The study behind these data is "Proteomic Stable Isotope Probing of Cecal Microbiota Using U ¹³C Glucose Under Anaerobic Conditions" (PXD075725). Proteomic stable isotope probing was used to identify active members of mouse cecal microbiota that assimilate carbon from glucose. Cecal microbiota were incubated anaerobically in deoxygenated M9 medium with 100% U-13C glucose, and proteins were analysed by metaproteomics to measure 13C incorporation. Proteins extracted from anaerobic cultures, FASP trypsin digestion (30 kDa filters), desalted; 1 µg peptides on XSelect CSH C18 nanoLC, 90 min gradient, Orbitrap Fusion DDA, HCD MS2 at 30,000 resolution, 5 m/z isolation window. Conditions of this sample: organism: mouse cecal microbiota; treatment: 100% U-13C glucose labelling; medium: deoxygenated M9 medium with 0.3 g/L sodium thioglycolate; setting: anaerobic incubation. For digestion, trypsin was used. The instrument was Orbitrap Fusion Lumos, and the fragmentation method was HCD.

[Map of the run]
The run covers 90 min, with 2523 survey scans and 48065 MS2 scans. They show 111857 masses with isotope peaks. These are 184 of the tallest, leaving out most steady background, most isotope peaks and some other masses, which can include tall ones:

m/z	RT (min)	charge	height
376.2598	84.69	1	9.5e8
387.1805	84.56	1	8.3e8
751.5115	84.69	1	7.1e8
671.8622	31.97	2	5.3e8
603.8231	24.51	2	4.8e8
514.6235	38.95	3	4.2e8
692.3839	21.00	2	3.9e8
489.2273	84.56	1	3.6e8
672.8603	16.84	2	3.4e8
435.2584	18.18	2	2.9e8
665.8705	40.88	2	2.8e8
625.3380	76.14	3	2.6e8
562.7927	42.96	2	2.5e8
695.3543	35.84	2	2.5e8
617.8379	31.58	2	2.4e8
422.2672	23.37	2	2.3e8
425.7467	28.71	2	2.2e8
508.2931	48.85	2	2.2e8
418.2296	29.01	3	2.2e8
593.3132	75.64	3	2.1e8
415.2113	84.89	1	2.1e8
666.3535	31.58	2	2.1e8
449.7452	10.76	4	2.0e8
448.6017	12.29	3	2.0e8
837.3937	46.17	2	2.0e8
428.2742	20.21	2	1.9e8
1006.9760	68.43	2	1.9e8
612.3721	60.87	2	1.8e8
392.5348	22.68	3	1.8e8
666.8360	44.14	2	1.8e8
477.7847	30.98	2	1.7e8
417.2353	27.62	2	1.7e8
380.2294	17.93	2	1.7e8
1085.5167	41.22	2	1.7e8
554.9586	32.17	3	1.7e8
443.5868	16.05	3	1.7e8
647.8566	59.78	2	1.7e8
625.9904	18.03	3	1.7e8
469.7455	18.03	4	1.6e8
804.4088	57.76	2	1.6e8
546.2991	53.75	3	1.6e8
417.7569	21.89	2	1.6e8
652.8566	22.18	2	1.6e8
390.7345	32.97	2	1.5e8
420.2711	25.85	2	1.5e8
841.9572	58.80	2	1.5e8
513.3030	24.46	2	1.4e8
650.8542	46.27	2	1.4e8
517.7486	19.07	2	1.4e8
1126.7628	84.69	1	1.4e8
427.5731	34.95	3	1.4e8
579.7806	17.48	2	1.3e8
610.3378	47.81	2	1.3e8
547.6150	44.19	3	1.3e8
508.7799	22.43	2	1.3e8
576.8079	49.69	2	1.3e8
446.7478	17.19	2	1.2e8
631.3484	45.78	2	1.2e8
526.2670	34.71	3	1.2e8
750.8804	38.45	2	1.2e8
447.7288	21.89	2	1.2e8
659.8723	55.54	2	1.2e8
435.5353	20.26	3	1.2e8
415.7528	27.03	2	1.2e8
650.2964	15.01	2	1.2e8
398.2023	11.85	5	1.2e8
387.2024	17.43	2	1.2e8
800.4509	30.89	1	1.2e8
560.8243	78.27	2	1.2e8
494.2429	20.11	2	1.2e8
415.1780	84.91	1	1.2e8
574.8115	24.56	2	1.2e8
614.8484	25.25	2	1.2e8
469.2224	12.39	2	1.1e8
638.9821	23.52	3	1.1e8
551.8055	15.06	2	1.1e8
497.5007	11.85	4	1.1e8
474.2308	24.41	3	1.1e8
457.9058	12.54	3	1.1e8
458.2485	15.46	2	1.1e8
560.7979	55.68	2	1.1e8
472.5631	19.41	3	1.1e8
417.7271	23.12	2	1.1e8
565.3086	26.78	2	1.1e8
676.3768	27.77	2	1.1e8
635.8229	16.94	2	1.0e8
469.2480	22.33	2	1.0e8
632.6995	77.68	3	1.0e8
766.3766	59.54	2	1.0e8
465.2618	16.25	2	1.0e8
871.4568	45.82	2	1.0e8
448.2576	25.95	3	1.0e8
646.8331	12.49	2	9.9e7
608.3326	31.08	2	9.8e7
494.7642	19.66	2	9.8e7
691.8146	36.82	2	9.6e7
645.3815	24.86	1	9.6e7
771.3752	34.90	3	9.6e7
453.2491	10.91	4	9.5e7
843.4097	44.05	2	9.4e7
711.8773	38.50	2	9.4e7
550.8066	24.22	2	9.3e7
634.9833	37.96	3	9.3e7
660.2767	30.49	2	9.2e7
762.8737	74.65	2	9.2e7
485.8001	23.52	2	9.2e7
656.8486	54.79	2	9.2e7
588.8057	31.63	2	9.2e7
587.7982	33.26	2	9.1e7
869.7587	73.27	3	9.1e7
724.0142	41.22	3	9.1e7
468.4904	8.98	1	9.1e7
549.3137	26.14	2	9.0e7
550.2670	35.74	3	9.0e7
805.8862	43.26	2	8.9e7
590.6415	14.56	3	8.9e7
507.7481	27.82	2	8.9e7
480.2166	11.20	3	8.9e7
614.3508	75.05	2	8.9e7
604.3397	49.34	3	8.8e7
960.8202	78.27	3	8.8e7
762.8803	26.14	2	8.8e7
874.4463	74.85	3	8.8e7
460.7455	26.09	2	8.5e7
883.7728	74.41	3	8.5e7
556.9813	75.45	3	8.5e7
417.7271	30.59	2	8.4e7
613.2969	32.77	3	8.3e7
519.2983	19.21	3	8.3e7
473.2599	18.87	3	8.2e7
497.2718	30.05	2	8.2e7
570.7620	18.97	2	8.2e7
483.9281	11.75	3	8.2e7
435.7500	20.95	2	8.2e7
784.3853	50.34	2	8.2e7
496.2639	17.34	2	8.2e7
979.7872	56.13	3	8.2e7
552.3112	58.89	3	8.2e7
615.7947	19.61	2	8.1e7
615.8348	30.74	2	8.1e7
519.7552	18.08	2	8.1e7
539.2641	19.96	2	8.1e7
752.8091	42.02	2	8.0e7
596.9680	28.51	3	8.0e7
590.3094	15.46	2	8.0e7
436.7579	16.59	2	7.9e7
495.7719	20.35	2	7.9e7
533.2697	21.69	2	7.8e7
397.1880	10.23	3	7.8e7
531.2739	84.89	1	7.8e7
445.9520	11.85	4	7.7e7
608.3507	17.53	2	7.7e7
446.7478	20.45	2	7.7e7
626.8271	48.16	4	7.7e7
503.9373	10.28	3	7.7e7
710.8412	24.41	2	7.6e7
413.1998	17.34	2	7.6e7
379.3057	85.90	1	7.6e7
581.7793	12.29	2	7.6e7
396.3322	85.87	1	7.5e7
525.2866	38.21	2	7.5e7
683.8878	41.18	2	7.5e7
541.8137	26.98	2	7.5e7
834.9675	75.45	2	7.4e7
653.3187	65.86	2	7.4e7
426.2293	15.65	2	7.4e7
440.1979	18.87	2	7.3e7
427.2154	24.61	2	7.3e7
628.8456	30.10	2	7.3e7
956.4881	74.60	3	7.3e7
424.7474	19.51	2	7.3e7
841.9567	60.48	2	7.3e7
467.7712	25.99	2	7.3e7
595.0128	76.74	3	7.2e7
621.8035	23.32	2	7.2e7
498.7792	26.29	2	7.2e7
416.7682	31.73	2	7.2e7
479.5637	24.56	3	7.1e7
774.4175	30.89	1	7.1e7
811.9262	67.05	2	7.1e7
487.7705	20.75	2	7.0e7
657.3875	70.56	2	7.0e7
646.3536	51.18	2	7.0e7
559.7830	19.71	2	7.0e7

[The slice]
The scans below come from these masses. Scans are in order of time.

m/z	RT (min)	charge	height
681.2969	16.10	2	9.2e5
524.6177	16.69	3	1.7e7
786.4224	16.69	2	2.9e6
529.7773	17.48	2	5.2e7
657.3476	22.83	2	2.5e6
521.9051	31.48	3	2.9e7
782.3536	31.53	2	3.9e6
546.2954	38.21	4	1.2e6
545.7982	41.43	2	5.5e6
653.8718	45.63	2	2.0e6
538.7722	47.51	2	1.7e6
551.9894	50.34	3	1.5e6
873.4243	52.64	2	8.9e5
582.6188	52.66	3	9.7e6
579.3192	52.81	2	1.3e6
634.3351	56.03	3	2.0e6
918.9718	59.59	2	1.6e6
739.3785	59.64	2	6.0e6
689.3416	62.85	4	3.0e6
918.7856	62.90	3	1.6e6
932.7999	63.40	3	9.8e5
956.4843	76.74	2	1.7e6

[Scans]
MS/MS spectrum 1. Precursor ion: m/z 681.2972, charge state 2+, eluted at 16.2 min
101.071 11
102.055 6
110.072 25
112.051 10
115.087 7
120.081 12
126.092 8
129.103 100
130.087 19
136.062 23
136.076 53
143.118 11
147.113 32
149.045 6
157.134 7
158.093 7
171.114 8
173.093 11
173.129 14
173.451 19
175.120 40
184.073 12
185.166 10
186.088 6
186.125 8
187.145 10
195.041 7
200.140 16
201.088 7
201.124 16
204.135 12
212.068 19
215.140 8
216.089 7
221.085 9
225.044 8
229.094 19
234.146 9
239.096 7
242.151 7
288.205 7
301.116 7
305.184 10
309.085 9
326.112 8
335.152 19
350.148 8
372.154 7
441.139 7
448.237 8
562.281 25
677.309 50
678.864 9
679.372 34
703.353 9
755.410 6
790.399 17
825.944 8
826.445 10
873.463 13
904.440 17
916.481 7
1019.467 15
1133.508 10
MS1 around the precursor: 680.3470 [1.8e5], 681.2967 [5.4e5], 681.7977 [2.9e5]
Best hit: NNNDNIDNLC(cam)R [0.99]
Identified fragments:
- 158.093: y1-NH3
- 175.120: y1
- 212.068: b2-NH3
- 229.094: b2
- 326.112: b3-NH3
- 335.152: y2
- 441.139: b4-NH3
- 448.237: y3
- 562.281: y4
- 677.309: y5
- 790.399: y6
- 904.440: y7
- 1019.467: y8
- 1133.508: y9

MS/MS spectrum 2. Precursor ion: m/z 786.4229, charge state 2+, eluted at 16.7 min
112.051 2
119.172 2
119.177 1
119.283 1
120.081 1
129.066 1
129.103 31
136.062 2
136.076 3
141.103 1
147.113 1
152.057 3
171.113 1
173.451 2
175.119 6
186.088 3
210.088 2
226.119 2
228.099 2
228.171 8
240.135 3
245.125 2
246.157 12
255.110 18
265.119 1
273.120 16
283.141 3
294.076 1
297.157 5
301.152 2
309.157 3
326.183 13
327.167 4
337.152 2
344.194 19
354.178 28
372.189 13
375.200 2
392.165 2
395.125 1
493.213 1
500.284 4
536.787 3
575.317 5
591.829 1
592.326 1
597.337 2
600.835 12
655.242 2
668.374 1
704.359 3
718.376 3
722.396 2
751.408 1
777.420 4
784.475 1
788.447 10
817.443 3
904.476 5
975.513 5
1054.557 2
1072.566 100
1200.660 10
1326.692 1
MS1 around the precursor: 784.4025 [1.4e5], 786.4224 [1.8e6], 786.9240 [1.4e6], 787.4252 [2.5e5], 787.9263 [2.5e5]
Best hit: AGGSVKPASIETVEAR [0.99]
Identified fragments:
- 129.066: b2
- 175.119: y1
- 186.088: b3
- 228.171: internal VK
- 245.125: a4
- 246.157: y2
- 255.110: b4-H2O
- 273.120: b4
- 301.152: internal GGSV
- 344.194: a5
- 354.178: b5-H2O
- 372.189: b5
- 375.200: y3
- 500.284: b6
- 536.787: y10^2
- 575.317: y5
- 591.829: y11-H2O^2
- 592.326: y11-NH3^2
- 597.337: b7
- 600.835: y11^2
- 668.374: b8
- 704.359: y6
- 722.396: y14^2
- 777.420: precursor-H2O^2
- 817.443: y7
- 904.476: y8
- 975.513: y9
- 1054.557: y10-H2O
- 1072.566: y10
- 1200.660: y11
- 1326.692: b14

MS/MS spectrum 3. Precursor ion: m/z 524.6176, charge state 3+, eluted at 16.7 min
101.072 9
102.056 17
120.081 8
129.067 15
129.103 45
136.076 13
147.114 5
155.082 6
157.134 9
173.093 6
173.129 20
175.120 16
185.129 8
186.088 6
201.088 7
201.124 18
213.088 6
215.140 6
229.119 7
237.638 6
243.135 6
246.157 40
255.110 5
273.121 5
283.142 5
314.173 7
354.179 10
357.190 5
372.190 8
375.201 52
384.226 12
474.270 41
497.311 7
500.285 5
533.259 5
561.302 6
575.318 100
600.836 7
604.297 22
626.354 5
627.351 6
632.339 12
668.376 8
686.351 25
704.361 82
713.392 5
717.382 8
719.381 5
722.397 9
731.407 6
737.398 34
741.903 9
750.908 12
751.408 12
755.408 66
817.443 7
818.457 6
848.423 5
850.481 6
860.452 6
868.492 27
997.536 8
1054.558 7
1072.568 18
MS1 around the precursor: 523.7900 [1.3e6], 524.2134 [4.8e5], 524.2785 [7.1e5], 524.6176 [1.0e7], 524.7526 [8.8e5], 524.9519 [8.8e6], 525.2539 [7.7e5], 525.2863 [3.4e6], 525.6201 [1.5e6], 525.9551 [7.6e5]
Same neutral mass as scan 2, in a different charge state and at about the same time. Recurring here: scan 2's y2, y3, y5, y6, y7, y10, y11^2 and y14^2.
Best hit: AGGSVKPASIETVEAR [0.99]
Identified fragments:
- 101.072: a2
- 102.056: Imm-E
- 129.067: b2
- 173.093: internal EA-CO
- 173.129: internal SI-CO
- 175.120: y1
- 186.088: b3
- 201.088: internal EA
- 201.124: internal SI
- 215.140: internal IE-CO
- 229.119: internal VE
- 237.638: y4^2
- 243.135: internal IE
- 246.157: y2
- 255.110: b4-H2O
- 273.121: b4
- 354.179: b5-H2O
- 357.190: y3-H2O
- 372.190: b5
- 375.201: y3
- 384.226: internal KPAS
- 474.270: y4
- 500.285: b6
- 575.318: y5
- 600.836: y11^2
- 668.376: b8
- 686.351: y6-H2O
- 704.361: y6
- 713.392: y14-H2O^2
- 722.397: y14^2
- 737.398: b9-H2O
- 741.903: y15-H2O^2
- 750.908: y15^2
- 751.408: y15^2+i
- 755.408: b9
- 817.443: y7
- 850.481: b10-H2O
- 868.492: b10
- 997.536: b11
- 1054.558: y10-H2O
- 1072.568: y10

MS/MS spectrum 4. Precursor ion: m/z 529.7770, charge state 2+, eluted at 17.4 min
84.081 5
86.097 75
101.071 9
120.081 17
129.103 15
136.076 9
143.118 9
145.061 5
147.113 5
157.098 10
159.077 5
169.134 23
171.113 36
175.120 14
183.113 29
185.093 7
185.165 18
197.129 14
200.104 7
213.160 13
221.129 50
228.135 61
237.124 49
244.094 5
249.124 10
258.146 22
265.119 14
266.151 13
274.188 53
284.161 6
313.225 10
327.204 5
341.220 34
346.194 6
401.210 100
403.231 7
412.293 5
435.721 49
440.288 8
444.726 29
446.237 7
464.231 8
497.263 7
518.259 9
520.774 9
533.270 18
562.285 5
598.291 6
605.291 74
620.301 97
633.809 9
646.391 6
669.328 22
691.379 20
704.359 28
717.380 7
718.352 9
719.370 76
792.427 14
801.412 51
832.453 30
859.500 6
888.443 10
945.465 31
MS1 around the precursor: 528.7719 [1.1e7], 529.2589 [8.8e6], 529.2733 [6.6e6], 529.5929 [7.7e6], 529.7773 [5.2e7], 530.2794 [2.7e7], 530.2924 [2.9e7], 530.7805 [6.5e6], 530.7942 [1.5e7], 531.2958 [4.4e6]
Best hit: IGSPVSDEVR [0.99]
Identified fragments:
- 86.097: Imm-L/I
- 143.118: a2
- 145.061: internal GS
- 157.098: internal SP-CO
- 169.134: internal PV-CO
- 171.113: b2
- 175.120: y1
- 185.093: internal SP
- 197.129: internal PV
- 258.146: b3
- 266.151: internal SPV-H2O
- 274.188: y2
- 284.161: internal SPV
- 401.210: y7^2
- 403.231: y3
- 435.721: y8-H2O^2
- 444.726: y8^2
- 464.231: y9-H2O^2
- 518.259: y4
- 520.774: precursor-H2O^2
- 605.291: y5
- 704.359: y6
- 801.412: y7
- 888.443: y8
- 945.465: y9

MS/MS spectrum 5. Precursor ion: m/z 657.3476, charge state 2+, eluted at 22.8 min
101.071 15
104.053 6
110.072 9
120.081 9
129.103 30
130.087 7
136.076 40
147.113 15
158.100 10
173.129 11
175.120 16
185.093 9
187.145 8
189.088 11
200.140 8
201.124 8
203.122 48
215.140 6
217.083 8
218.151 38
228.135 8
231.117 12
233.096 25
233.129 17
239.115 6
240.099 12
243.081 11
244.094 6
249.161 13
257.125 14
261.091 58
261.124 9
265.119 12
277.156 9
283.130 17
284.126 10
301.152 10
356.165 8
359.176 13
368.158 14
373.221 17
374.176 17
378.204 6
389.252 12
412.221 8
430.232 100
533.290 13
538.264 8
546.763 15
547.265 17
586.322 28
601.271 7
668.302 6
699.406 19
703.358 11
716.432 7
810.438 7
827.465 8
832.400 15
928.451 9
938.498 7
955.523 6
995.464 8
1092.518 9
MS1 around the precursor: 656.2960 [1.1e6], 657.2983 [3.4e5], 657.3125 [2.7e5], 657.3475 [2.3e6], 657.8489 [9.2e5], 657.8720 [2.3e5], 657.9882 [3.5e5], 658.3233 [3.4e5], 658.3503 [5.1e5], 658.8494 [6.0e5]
Best hit: MVQQQLGVPDAK [0.99]
Identified fragments:
- 101.071: Imm-Q
- 104.053: Imm-M
- 129.103: y1-H2O
- 130.087: y1-NH3
- 147.113: y1
- 200.140: y2-H2O
- 201.124: y2-NH3
- 203.122: a2
- 218.151: y2
- 231.117: b2
- 284.126: internal PDA
- 359.176: b3
- 412.221: y4-H2O
- 430.232: y4
- 533.290: y10-H2O^2
- 586.322: y6
- 699.406: y7
- 810.438: y8-NH3
- 827.465: y8
- 938.498: y9-NH3
- 955.523: y9

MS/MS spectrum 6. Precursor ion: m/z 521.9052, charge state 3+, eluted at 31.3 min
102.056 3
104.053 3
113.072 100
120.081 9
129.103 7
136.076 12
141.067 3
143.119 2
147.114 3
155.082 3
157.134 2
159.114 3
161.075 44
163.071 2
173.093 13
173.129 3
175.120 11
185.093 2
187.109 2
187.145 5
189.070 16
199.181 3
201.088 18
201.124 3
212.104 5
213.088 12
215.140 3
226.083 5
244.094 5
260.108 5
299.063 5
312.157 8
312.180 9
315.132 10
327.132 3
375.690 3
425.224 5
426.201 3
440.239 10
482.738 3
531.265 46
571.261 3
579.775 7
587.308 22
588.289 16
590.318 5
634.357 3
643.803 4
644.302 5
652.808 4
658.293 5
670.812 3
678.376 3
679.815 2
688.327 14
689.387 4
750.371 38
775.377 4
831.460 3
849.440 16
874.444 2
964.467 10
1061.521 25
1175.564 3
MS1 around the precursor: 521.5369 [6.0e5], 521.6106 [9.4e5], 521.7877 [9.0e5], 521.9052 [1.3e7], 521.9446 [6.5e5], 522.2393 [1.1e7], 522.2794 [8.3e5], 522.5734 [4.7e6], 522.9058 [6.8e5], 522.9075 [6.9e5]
Best hit: GMAENPDVYFQHR [0.99]
Identified fragments:
- 102.056: Imm-E
- 104.053: Imm-M
- 120.081: Imm-F
- 136.076: Imm-Y
- 161.075: a2
- 173.093: internal AE-CO
- 175.120: y1
- 185.093: internal PD-CO
- 189.070: b2
- 201.088: internal AE
- 212.104: internal NP
- 213.088: internal PD
- 226.083: internal EN-H2O
- 244.094: internal EN
- 260.108: b3
- 312.157: internal PDV
- 312.180: y2
- 315.132: internal AEN
- 327.132: internal NPD
- 375.690: y5^2
- 425.224: y6^2
- 426.201: internal NPDV
- 440.239: y3
- 482.738: y7^2
- 531.265: y8^2
- 579.775: y9-NH3^2
- 587.308: y4
- 588.289: y9^2
- 643.803: y10-H2O^2
- 644.302: y10-H2O^2+i
- 652.808: y10^2
- 679.815: y11-NH3^2
- 688.327: y11^2
- 750.371: y5
- 849.440: y6
- 964.467: y7
- 1061.521: y8
- 1175.564: y9

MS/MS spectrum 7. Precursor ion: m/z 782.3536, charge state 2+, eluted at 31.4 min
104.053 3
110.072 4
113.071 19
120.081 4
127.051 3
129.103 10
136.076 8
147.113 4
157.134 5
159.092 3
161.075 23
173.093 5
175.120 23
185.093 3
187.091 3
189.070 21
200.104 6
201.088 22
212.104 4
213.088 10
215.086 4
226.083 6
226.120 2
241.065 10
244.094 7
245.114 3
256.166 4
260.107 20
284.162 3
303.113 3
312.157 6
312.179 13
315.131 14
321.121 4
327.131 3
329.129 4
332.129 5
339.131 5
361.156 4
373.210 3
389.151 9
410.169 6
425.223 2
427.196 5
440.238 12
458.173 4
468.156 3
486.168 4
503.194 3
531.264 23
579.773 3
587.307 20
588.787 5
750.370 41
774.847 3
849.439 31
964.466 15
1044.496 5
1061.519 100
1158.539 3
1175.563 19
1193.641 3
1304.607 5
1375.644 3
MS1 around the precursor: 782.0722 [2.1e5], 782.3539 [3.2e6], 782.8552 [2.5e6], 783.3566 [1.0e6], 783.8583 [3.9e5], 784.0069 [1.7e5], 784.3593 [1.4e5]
The same neutral mass as scan 6, in a different charge state and at about the same time. Recurring here: scan 6's y4, y5, y6, y6^2, y7, y8, y8^2 and y9.
Best hit: GMAENPDVYFQHR [0.99]
Identified fragments:
- 104.053: Imm-M
- 110.072: Imm-H
- 120.081: Imm-F
- 136.076: Imm-Y
- 161.075: a2
- 173.093: internal AE-CO
- 175.120: y1
- 185.093: internal PD-CO
- 189.070: b2
- 201.088: internal AE
- 212.104: internal NP
- 213.088: internal PD
- 226.083: internal EN-H2O
- 244.094: internal EN
- 260.107: b3
- 312.157: internal PDV
- 312.179: y2
- 315.131: internal AEN
- 327.131: internal NPD
- 332.129: internal MAE
- 361.156: a4
- 389.151: b4
- 425.223: y6^2
- 440.238: y3
- 486.168: b5-NH3
- 503.194: b5
- 531.264: y8^2
- 579.773: y9-NH3^2
- 587.307: y4
- 750.370: y5
- 849.439: y6
- 964.466: y7
- 1044.496: y8-NH3
- 1061.519: y8
- 1158.539: y9-NH3
- 1175.563: y9
- 1304.607: y10
- 1375.644: y11

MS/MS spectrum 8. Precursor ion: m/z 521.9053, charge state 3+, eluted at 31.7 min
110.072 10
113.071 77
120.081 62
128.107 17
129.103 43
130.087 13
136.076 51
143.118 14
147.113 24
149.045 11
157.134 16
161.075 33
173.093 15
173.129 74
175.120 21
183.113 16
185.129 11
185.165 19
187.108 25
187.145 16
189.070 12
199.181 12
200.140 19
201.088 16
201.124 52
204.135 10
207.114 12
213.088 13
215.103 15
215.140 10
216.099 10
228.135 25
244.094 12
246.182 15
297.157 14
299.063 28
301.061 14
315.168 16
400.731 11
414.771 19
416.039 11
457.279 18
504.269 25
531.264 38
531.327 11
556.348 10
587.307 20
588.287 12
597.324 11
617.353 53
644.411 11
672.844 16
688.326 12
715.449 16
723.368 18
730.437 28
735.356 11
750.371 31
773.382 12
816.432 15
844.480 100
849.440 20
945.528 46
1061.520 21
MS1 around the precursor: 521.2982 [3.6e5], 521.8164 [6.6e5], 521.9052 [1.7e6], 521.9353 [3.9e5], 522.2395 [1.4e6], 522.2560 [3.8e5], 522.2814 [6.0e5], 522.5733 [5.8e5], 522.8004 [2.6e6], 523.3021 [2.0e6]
Same precursor as scan 6 and at about the same time. Shared peaks include that scan's y1, y4, y5, y6, y8, y8^2, y9^2 and y11^2.
Best hit: GMAENPDVYFQHR [0.99]
Identified fragments:
- 110.072: Imm-H
- 120.081: Imm-F
- 136.076: Imm-Y
- 161.075: a2
- 175.120: y1
- 189.070: b2
- 531.264: y8^2
- 587.307: y4
- 588.287: y9^2
- 688.326: y11^2
- 750.371: y5
- 849.440: y6
- 1061.520: y8

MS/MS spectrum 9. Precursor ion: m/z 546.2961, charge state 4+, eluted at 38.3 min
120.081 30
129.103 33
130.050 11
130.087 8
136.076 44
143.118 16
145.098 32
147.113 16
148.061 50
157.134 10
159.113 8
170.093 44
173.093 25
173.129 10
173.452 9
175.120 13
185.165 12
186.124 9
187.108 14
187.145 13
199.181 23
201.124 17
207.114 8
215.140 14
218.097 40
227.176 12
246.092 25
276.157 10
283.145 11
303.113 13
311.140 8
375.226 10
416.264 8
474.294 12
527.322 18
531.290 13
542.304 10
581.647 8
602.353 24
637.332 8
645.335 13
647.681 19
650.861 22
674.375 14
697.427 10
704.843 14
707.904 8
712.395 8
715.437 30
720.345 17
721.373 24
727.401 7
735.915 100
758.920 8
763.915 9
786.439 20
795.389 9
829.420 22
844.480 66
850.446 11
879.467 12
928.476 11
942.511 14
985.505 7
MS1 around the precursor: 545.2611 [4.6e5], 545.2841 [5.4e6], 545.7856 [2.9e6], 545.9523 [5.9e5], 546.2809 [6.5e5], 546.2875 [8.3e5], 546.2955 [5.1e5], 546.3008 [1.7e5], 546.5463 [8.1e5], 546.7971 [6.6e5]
Best hit: no confident match

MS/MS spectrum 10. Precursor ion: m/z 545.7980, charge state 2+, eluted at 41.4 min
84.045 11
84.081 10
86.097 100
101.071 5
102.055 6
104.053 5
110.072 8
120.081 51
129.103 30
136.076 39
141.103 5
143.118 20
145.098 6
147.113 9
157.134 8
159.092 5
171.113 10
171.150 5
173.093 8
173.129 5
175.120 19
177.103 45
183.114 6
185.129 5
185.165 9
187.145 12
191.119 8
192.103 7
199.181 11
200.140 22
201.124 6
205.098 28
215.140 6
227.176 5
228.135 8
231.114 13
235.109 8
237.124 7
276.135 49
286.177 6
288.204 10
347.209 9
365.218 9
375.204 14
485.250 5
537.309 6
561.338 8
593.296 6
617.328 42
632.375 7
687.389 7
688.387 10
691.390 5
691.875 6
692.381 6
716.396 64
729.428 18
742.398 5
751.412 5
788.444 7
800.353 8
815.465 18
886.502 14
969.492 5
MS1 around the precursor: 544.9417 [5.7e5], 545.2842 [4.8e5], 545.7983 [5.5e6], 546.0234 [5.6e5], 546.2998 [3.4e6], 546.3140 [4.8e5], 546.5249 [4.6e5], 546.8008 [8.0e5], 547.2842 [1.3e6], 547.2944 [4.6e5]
Best hit: GFAVVAEEIR [0.99]
Identified fragments:
- 84.045: Imm-E-H2O
- 86.097: Imm-L/I
- 102.055: Imm-E
- 120.081: Imm-F
- 143.118: internal AV-CO
- 171.113: internal AV
- 175.120: y1
- 177.103: a2
- 205.098: b2
- 276.135: b3
- 288.204: y2
- 347.209: a4
- 375.204: b4
- 617.328: y5
- 716.396: y6
- 815.465: y7
- 886.502: y8

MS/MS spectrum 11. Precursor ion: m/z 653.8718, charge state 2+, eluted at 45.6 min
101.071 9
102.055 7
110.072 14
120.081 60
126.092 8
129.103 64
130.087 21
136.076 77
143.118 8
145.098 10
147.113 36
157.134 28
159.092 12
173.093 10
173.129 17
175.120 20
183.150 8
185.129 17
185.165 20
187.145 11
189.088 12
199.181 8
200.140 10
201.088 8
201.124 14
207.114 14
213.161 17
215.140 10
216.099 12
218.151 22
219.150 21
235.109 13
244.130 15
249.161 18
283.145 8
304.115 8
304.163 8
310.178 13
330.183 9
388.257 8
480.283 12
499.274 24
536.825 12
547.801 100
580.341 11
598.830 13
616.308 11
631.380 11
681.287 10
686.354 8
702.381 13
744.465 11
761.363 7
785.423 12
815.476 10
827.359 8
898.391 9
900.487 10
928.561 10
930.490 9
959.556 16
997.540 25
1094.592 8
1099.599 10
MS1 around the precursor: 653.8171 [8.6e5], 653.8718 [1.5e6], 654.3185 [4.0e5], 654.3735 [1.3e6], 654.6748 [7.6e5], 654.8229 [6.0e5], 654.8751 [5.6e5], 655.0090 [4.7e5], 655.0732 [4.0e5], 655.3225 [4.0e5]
Best hit: unassigned

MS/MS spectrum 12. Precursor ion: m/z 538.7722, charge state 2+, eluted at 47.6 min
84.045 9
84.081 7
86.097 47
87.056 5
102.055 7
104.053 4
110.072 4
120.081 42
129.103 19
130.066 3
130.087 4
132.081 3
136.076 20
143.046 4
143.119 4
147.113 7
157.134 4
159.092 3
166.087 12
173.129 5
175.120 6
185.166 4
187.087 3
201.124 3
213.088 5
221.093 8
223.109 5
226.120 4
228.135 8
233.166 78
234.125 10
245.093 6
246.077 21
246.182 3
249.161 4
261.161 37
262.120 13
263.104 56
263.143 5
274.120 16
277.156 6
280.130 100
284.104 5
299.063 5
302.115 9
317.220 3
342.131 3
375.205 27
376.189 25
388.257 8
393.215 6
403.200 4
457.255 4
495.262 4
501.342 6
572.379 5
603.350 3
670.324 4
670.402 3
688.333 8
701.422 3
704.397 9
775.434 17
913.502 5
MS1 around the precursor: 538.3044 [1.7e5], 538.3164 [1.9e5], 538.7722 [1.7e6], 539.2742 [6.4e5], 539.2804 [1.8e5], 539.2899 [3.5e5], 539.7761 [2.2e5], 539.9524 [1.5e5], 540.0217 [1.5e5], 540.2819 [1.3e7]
Best hit: DWATSDLIR [0.90]
Identified fragments:
- 86.097: Imm-L/I
- 159.092: Imm-W
- 175.120: y1
- 274.120: a2
- 284.104: b2-H2O
- 302.115: b2
- 603.350: y5
- 704.397: y6
- 775.434: y7

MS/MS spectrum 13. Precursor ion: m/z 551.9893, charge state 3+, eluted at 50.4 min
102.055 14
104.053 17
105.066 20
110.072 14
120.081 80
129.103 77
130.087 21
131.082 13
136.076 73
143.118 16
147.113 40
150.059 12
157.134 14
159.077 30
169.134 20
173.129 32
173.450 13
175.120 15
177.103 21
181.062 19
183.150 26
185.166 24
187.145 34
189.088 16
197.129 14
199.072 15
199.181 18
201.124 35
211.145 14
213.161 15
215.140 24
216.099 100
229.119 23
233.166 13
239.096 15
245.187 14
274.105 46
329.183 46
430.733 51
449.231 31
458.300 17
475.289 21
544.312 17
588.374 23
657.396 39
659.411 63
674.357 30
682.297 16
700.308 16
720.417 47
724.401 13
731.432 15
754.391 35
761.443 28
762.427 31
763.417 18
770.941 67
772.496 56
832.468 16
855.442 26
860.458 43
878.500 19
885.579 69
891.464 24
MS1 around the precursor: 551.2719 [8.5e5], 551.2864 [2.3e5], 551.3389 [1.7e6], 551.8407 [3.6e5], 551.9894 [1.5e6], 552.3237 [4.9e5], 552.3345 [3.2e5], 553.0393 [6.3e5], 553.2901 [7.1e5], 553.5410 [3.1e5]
Best hit: ITDENRLVAALPTIK [0.90]
Identified fragments:
- 102.055: Imm-E
- 129.103: y1-H2O
- 130.087: y1-NH3
- 147.113: y1
- 187.145: a2
- 197.129: b2-H2O
- 215.140: b2
- 458.300: y4
- 720.417: y13^2
- 762.427: y14-NH3^2
- 770.941: y14^2
Another precursor seems to contribute: SQLLAIAGSLK (2+), giving b2 216.099, b3 329.183, y5 475.289, y6 588.374, y7 659.411, y8 772.496, y9 885.579

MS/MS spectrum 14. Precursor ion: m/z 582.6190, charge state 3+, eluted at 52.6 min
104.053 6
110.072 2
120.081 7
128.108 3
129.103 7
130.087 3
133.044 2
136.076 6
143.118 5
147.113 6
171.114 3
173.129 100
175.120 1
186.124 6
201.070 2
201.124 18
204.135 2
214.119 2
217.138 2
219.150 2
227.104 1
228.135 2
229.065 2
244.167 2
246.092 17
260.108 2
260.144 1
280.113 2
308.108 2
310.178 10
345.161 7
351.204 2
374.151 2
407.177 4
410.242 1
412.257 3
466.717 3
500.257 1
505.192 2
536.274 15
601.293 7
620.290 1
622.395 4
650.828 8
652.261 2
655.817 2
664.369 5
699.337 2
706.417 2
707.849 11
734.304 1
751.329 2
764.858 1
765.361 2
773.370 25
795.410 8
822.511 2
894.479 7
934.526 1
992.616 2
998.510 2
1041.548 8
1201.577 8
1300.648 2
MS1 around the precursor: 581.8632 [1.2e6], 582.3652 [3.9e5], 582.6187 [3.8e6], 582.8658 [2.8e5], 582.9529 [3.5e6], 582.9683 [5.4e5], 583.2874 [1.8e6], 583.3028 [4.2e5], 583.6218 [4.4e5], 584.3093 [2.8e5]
Best hit: SIMNVC(cam)FVMKPEYK [0.99]
Identified fragments:
- 104.053: Imm-M
- 120.081: Imm-F
- 129.103: y1-H2O
- 130.087: y1-NH3
- 133.044: Imm-C(cam)
- 136.076: Imm-Y
- 147.113: y1
- 173.129: a2
- 186.124: internal NV-CO
- 201.124: b2
- 214.119: internal NV
- 227.104: internal PE
- 246.092: internal MN
- 260.108: internal VC(cam)
- 260.144: internal MK
- 280.113: internal C(cam)F-CO
- 308.108: internal C(cam)F
- 310.178: y2
- 345.161: internal MNV
- 374.151: internal NVC(cam)
- 407.177: internal VC(cam)F
- 505.192: internal MNVC(cam)
- 536.274: y4
- 601.293: y9^2
- 650.828: y10^2
- 664.369: y5
- 699.337: y11-NH3^2
- 707.849: y11^2
- 764.858: y12-NH3^2
- 765.361: y12-NH3^2+i
- 773.370: y12^2
- 795.410: y6
- 894.479: y7
- 1041.548: y8
- 1201.577: y9
- 1300.648: y10

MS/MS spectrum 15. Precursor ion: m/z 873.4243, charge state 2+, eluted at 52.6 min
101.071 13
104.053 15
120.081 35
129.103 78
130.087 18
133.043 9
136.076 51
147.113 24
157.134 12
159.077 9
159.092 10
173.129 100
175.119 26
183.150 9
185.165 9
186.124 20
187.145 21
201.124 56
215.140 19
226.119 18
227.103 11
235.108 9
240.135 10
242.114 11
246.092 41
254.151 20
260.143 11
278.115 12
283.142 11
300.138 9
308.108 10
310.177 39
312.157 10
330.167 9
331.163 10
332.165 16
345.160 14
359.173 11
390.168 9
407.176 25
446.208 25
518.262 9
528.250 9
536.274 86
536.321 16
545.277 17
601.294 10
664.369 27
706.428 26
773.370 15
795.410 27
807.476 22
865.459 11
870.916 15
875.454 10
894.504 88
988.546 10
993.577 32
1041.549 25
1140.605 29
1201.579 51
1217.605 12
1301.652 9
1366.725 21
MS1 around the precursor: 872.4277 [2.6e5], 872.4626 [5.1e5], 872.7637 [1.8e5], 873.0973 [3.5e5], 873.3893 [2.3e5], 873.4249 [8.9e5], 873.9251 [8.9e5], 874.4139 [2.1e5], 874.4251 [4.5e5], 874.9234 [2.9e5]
The same neutral mass as scan 14, at another charge and at about the same time. Shared peaks include that scan's y2, y4, y5, y6, y8, y9, y9^2 and y12^2.
Best hit: SIMNVC(cam)FVMKPEYK [0.99]
Identified fragments:
- 104.053: Imm-M
- 120.081: Imm-F
- 129.103: y1-H2O
- 130.087: y1-NH3
- 133.043: Imm-C(cam)
- 136.076: Imm-Y
- 147.113: y1
- 173.129: a2
- 201.124: b2
- 227.103: internal PE
- 246.092: internal MN
- 260.143: internal MK
- 308.108: internal C(cam)F
- 310.177: y2
- 332.165: b3
- 345.160: internal MNV
- 359.173: internal IMN
- 390.168: internal PEY
- 407.176: internal VC(cam)F
- 446.208: b4
- 518.262: y4-H2O
- 528.250: b5-NH3
- 536.274: y4
- 545.277: b5
- 601.294: y9^2
- 664.369: y5
- 773.370: y12^2
- 795.410: y6
- 1041.549: y8
- 1201.579: y9

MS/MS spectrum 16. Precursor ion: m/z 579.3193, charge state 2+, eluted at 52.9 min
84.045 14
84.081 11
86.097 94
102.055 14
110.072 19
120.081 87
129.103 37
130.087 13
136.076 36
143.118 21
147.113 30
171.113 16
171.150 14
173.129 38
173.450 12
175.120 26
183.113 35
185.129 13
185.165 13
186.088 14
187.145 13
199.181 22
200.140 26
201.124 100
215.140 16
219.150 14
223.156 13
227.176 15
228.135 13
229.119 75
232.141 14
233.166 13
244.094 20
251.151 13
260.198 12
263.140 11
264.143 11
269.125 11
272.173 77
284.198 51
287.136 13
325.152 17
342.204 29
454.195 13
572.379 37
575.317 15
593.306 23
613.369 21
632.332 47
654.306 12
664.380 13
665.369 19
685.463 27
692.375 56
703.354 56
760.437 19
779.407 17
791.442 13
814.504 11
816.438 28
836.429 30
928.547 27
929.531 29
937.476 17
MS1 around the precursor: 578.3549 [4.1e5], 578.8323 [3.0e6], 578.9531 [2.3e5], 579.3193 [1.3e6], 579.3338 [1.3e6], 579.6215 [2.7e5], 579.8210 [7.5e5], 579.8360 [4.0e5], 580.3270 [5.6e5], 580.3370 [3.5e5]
Best hit: VELLAAEAWR [0.55]
Identified fragments:
- 84.045: Imm-E-H2O
- 86.097: Imm-L/I
- 102.055: Imm-E
- 175.120: y1
- 201.124: a2
- 229.119: b2
- 342.204: b3
- 703.354: y6
- 816.438: y7
- 929.531: y8
Another precursor seems to contribute: EVNELAQILK (2+), giving y1 147.113, y2 260.198, y5 572.379, y6 685.463, y7 814.504, y8 928.547

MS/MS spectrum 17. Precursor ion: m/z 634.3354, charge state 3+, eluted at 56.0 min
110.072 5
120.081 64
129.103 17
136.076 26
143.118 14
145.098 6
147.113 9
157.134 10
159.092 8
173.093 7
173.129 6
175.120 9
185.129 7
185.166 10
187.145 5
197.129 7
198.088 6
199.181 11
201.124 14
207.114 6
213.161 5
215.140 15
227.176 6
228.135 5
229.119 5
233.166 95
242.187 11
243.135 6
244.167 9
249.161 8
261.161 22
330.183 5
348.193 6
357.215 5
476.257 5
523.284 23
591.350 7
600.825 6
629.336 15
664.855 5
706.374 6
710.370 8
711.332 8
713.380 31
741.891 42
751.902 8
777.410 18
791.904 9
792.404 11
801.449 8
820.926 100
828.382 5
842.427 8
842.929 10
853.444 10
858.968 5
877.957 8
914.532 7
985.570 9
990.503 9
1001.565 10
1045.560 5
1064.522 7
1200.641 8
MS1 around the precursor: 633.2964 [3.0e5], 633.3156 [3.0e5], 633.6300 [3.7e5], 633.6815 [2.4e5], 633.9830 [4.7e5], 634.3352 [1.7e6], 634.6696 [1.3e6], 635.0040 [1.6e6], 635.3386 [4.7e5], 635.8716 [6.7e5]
Best hit: FISAGPAGPLHFDTTLTR [0.99]
Identified fragments:
- 110.072: Imm-H
- 120.081: Imm-F
- 173.129: internal IS-CO
- 175.120: y1
- 187.145: internal TL-CO
- 197.129: internal TL-H2O
- 201.124: internal IS
- 215.140: internal TL
- 233.166: a2
- 261.161: b2
- 330.183: b3-H2O
- 348.193: b3
- 476.257: b5
- 591.350: y5
- 600.825: y10^2
- 629.336: y11^2
- 664.855: y12^2
- 706.374: y6
- 713.380: y13^2
- 741.891: y14^2
- 777.410: y15^2
- 820.926: y16^2
- 853.444: y7
- 990.503: y8
- 1200.641: y10

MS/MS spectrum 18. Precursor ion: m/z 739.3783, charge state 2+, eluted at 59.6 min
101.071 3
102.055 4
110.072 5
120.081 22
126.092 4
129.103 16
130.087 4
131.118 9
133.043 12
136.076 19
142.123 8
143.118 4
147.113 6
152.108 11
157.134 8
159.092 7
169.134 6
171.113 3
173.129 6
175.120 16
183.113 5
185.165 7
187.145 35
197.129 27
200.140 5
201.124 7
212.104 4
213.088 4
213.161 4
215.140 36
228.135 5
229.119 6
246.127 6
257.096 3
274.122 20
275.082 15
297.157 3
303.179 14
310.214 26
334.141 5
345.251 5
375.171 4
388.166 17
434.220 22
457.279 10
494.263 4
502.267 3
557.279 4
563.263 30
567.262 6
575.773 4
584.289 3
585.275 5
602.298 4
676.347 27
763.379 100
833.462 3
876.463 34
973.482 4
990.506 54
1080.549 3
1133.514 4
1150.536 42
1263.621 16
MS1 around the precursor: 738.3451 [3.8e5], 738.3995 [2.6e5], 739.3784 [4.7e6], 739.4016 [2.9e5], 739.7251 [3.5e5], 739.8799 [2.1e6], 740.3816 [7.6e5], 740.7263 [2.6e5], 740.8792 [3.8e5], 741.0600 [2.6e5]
Best hit: LTLC(cam)NLSIEMGAR [0.95]
Identified fragments:
- 102.055: Imm-E
- 133.043: Imm-C(cam)
- 173.129: internal LS-CO
- 175.120: y1
- 183.113: internal LS-H2O
- 187.145: a2
- 197.129: b2-H2O
- 200.140: internal NL-CO
- 201.124: internal LS
- 215.140: b2
- 228.135: internal NL
- 246.127: internal LC(cam)-CO
- 274.122: internal LC(cam)
- 275.082: internal C(cam)N
- 303.179: y3
- 310.214: b3-H2O
- 375.171: internal TLC(cam)
- 388.166: internal LC(cam)N
- 434.220: y4
- 563.263: y5
- 567.262: y10-NH3^2
- 575.773: y10^2
- 584.289: b5-H2O
- 585.275: b5-NH3
- 602.298: b5
- 676.347: y6
- 763.379: y7
- 876.463: y8
- 973.482: y9-NH3
- 990.506: y9
- 1133.514: y10-NH3
- 1150.536: y10
- 1263.621: y11

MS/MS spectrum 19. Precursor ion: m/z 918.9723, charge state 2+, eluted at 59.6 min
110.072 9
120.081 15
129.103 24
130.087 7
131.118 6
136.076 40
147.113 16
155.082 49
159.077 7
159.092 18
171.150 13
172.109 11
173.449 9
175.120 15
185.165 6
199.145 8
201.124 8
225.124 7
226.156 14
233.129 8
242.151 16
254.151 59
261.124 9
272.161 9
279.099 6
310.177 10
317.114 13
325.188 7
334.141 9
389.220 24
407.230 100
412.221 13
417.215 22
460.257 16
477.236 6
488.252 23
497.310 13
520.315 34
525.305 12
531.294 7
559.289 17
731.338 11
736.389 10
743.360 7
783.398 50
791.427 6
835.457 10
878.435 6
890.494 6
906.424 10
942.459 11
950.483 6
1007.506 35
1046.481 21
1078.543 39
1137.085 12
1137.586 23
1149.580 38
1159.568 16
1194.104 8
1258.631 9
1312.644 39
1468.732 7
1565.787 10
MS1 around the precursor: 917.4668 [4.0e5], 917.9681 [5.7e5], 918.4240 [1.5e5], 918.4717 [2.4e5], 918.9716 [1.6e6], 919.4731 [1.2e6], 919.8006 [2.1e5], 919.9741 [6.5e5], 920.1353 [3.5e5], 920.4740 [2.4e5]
Best hit: TGIPGVYAAGDVTDIPYK [0.99]
Identified fragments:
- 129.103: y1-H2O
- 130.087: y1-NH3
- 136.076: Imm-Y
- 147.113: y1
- 155.082: internal PG
- 159.077: b2
- 201.124: internal VT
- 233.129: internal PY-CO
- 254.151: b3-H2O
- 261.124: internal PY
- 272.161: b3
- 310.177: y2
- 325.188: internal GIPG
- 389.220: y3-H2O
- 407.230: y3
- 417.215: internal PGVY
- 488.252: internal PGVYA
- 497.310: a6
- 520.315: y4
- 525.305: b6
- 559.289: internal PGVYAA
- 736.389: y6
- 783.398: y15^2
- 835.457: y7
- 950.483: y8
- 1007.506: y9
- 1078.543: y10
- 1149.580: y11
- 1312.644: y12
- 1468.732: y14
- 1565.787: y15

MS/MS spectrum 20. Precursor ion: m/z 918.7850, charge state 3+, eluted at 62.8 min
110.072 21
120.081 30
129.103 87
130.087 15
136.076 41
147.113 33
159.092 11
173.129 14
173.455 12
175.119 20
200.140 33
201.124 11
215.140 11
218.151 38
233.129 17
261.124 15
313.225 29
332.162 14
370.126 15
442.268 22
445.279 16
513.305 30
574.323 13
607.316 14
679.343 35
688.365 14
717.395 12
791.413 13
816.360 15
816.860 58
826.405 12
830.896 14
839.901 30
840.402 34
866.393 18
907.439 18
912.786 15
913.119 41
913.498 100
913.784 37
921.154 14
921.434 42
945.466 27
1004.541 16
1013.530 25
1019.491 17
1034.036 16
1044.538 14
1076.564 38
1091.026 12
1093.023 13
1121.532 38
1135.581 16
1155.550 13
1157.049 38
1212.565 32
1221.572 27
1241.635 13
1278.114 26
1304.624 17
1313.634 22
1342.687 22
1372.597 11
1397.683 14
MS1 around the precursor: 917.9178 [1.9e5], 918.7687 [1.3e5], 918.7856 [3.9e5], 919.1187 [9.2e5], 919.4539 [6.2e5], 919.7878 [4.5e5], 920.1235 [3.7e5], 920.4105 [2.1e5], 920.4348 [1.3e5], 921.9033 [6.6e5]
Best hit: KAIEAGFTSVMFDGSHYPIEENIAK [0.99]
Identified fragments:
- 110.072: Imm-H
- 120.081: Imm-F
- 129.103: y1-H2O
- 130.087: y1-NH3
- 136.076: Imm-Y
- 147.113: y1
- 200.140: b2
- 201.124: y2-NH3
- 218.151: y2
- 233.129: internal YP-CO
- 261.124: internal YP
- 313.225: b3
- 442.268: b4
- 445.279: y4
- 513.305: b5
- 574.323: y5
- 607.316: y10^2
- 679.343: y12^2
- 717.395: b7
- 830.896: b16-H2O^2
- 839.901: b16^2
- 840.402: b16^2+i
- 912.786: precursor-H2O^3
- 913.119: precursor-NH3^3
- 913.498: y8
- 921.434: b17^2
- 1004.541: b10
- 1019.491: y18^2
- 1076.564: y9
- 1091.026: b20^2
- 1093.023: y19^2
- 1121.532: y20^2
- 1135.581: b11
- 1155.550: b21^2
- 1157.049: y21^2
- 1212.565: b22^2
- 1221.572: y22^2
- 1278.114: y23^2
- 1304.624: b24^2
- 1313.634: y24^2
- 1397.683: b13

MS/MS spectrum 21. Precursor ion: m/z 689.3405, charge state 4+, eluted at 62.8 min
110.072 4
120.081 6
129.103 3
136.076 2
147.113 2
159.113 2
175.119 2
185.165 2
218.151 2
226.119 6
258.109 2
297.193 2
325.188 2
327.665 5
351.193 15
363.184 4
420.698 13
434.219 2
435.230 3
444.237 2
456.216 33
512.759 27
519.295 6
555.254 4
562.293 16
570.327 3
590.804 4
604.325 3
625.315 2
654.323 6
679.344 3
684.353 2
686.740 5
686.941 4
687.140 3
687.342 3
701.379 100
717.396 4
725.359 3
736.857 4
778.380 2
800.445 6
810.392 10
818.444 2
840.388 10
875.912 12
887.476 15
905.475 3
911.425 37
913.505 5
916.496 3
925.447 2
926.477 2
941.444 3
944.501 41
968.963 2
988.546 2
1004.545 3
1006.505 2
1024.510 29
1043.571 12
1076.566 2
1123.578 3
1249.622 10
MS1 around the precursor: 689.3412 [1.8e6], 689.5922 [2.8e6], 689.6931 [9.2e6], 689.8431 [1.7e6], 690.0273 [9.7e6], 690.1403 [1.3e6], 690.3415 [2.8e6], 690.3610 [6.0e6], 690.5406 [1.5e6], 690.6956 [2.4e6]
The same neutral mass as scan 20, at another charge and at about the same time. Shared peaks include scan 20's b7, b10, y1, y2, y8, y9 and y12^2.
Best hit: KAIEAGFTSVMFDGSHYPIEENIAK [0.99]
Identified fragments:
- 110.072: Imm-H
- 120.081: Imm-F
- 129.103: y1-H2O
- 136.076: Imm-Y
- 147.113: y1
- 218.151: y2
- 434.219: y11^3
- 444.237: b9-H2O^2
- 570.327: b6
- 679.344: y12^2
- 717.396: b7
- 736.857: y13^2
- 810.392: y14^2
- 818.444: b8
- 875.912: y15^2
- 905.475: b9
- 913.505: y8
- 925.447: y16^2
- 968.963: y17^2
- 1004.545: b10
- 1076.566: y9
Another precursor seems to contribute: HTTTNVADALVGSVPGLQMR (3+), giving y1 175.119, b5 555.254, y5 604.325, b6 654.323, y6 701.379, b7 725.359, y7 800.445, b8 840.388, y8 887.476, b9 911.425, y9 944.501, b10 1024.510, y10 1043.571, b11 1123.578

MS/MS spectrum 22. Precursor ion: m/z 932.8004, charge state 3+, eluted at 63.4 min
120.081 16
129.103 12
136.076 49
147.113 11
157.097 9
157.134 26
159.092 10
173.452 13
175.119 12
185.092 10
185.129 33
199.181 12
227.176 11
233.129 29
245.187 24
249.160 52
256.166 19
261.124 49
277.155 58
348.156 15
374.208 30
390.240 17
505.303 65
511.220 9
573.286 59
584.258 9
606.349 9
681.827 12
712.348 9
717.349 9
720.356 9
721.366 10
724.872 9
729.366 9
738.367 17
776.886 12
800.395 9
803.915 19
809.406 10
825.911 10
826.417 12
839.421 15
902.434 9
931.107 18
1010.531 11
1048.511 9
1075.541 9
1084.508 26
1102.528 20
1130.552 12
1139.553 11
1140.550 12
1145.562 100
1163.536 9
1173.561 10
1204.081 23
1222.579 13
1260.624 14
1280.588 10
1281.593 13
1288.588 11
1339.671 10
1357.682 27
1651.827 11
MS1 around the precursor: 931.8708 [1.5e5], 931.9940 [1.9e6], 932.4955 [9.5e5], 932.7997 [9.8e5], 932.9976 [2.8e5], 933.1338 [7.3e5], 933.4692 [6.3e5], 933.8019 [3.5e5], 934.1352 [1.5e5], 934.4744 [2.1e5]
Best hit: LYIFDTTLRDGEQVPGC(cam)QLNTVEK [0.90]
Identified fragments:
- 120.081: Imm-F
- 129.103: y1-H2O
- 136.076: Imm-Y
- 147.113: y1
- 249.160: a2
- 277.155: b2
- 390.240: b3
- 573.286: y10^2
- 776.886: b13^2
- 826.417: b14^2
- 1048.511: y9
- 1130.552: y20^2
- 1145.562: y10
- 1204.081: y21^2
- 1260.624: y22^2
- 1651.827: b14

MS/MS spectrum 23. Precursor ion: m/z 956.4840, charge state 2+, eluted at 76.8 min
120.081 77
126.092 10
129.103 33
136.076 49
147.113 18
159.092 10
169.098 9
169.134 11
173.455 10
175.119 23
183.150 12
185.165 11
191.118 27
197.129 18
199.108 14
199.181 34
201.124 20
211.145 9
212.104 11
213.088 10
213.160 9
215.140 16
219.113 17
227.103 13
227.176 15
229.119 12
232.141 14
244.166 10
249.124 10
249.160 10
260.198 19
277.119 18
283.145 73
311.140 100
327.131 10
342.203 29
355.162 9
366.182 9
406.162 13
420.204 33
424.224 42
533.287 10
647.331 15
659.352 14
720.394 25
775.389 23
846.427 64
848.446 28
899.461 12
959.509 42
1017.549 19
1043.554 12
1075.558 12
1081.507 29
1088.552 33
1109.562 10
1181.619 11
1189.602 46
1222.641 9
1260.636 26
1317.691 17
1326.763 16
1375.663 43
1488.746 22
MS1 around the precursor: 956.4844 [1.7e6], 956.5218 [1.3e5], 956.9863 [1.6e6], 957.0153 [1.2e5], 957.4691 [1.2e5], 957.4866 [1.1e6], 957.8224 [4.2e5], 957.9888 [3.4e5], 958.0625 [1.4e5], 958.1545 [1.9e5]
Best hit: FYIIDATEIAQNIGMGR [0.99]
Identified fragments:
- 120.081: Imm-F
- 136.076: Imm-Y
- 175.119: y1
- 199.181: internal II-CO
- 201.124: internal ID-CO
- 227.176: internal II
- 229.119: internal ID
- 232.141: y2
- 283.145: a2
- 311.140: b2
- 342.203: internal IID
- 420.204: y4
- 424.224: b3
- 533.287: y5
- 647.331: y6
- 775.389: y7
- 846.427: y8
- 959.509: y9
- 1088.552: y10
- 1189.602: y11
- 1260.636: y12
- 1375.663: y13
- 1488.746: y14

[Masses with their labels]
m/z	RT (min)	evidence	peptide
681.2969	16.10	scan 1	NNNDNIDNLC(cam)R
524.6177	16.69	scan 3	AGGSVKPASIETVEAR
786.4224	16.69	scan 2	AGGSVKPASIETVEAR
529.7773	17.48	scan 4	IGSPVSDEVR
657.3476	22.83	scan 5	MVQQQLGVPDAK
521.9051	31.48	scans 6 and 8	GMAENPDVYFQHR
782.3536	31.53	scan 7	GMAENPDVYFQHR
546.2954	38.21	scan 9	unassigned
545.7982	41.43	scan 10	GFAVVAEEIR
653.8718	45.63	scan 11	unassigned
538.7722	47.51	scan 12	DWATSDLIR
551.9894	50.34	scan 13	ITDENRLVAALPTIK
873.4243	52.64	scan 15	SIMNVC(cam)FVMKPEYK
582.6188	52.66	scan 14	SIMNVC(cam)FVMKPEYK
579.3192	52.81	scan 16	VELLAAEAWR (uncertain)
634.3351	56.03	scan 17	FISAGPAGPLHFDTTLTR
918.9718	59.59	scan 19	TGIPGVYAAGDVTDIPYK
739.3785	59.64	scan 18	LTLC(cam)NLSIEMGAR
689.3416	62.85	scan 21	KAIEAGFTSVMFDGSHYPIEENIAK
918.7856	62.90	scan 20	KAIEAGFTSVMFDGSHYPIEENIAK
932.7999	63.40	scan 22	LYIFDTTLRDGEQVPGC(cam)QLNTVEK
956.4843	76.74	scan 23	FYIIDATEIAQNIGMGR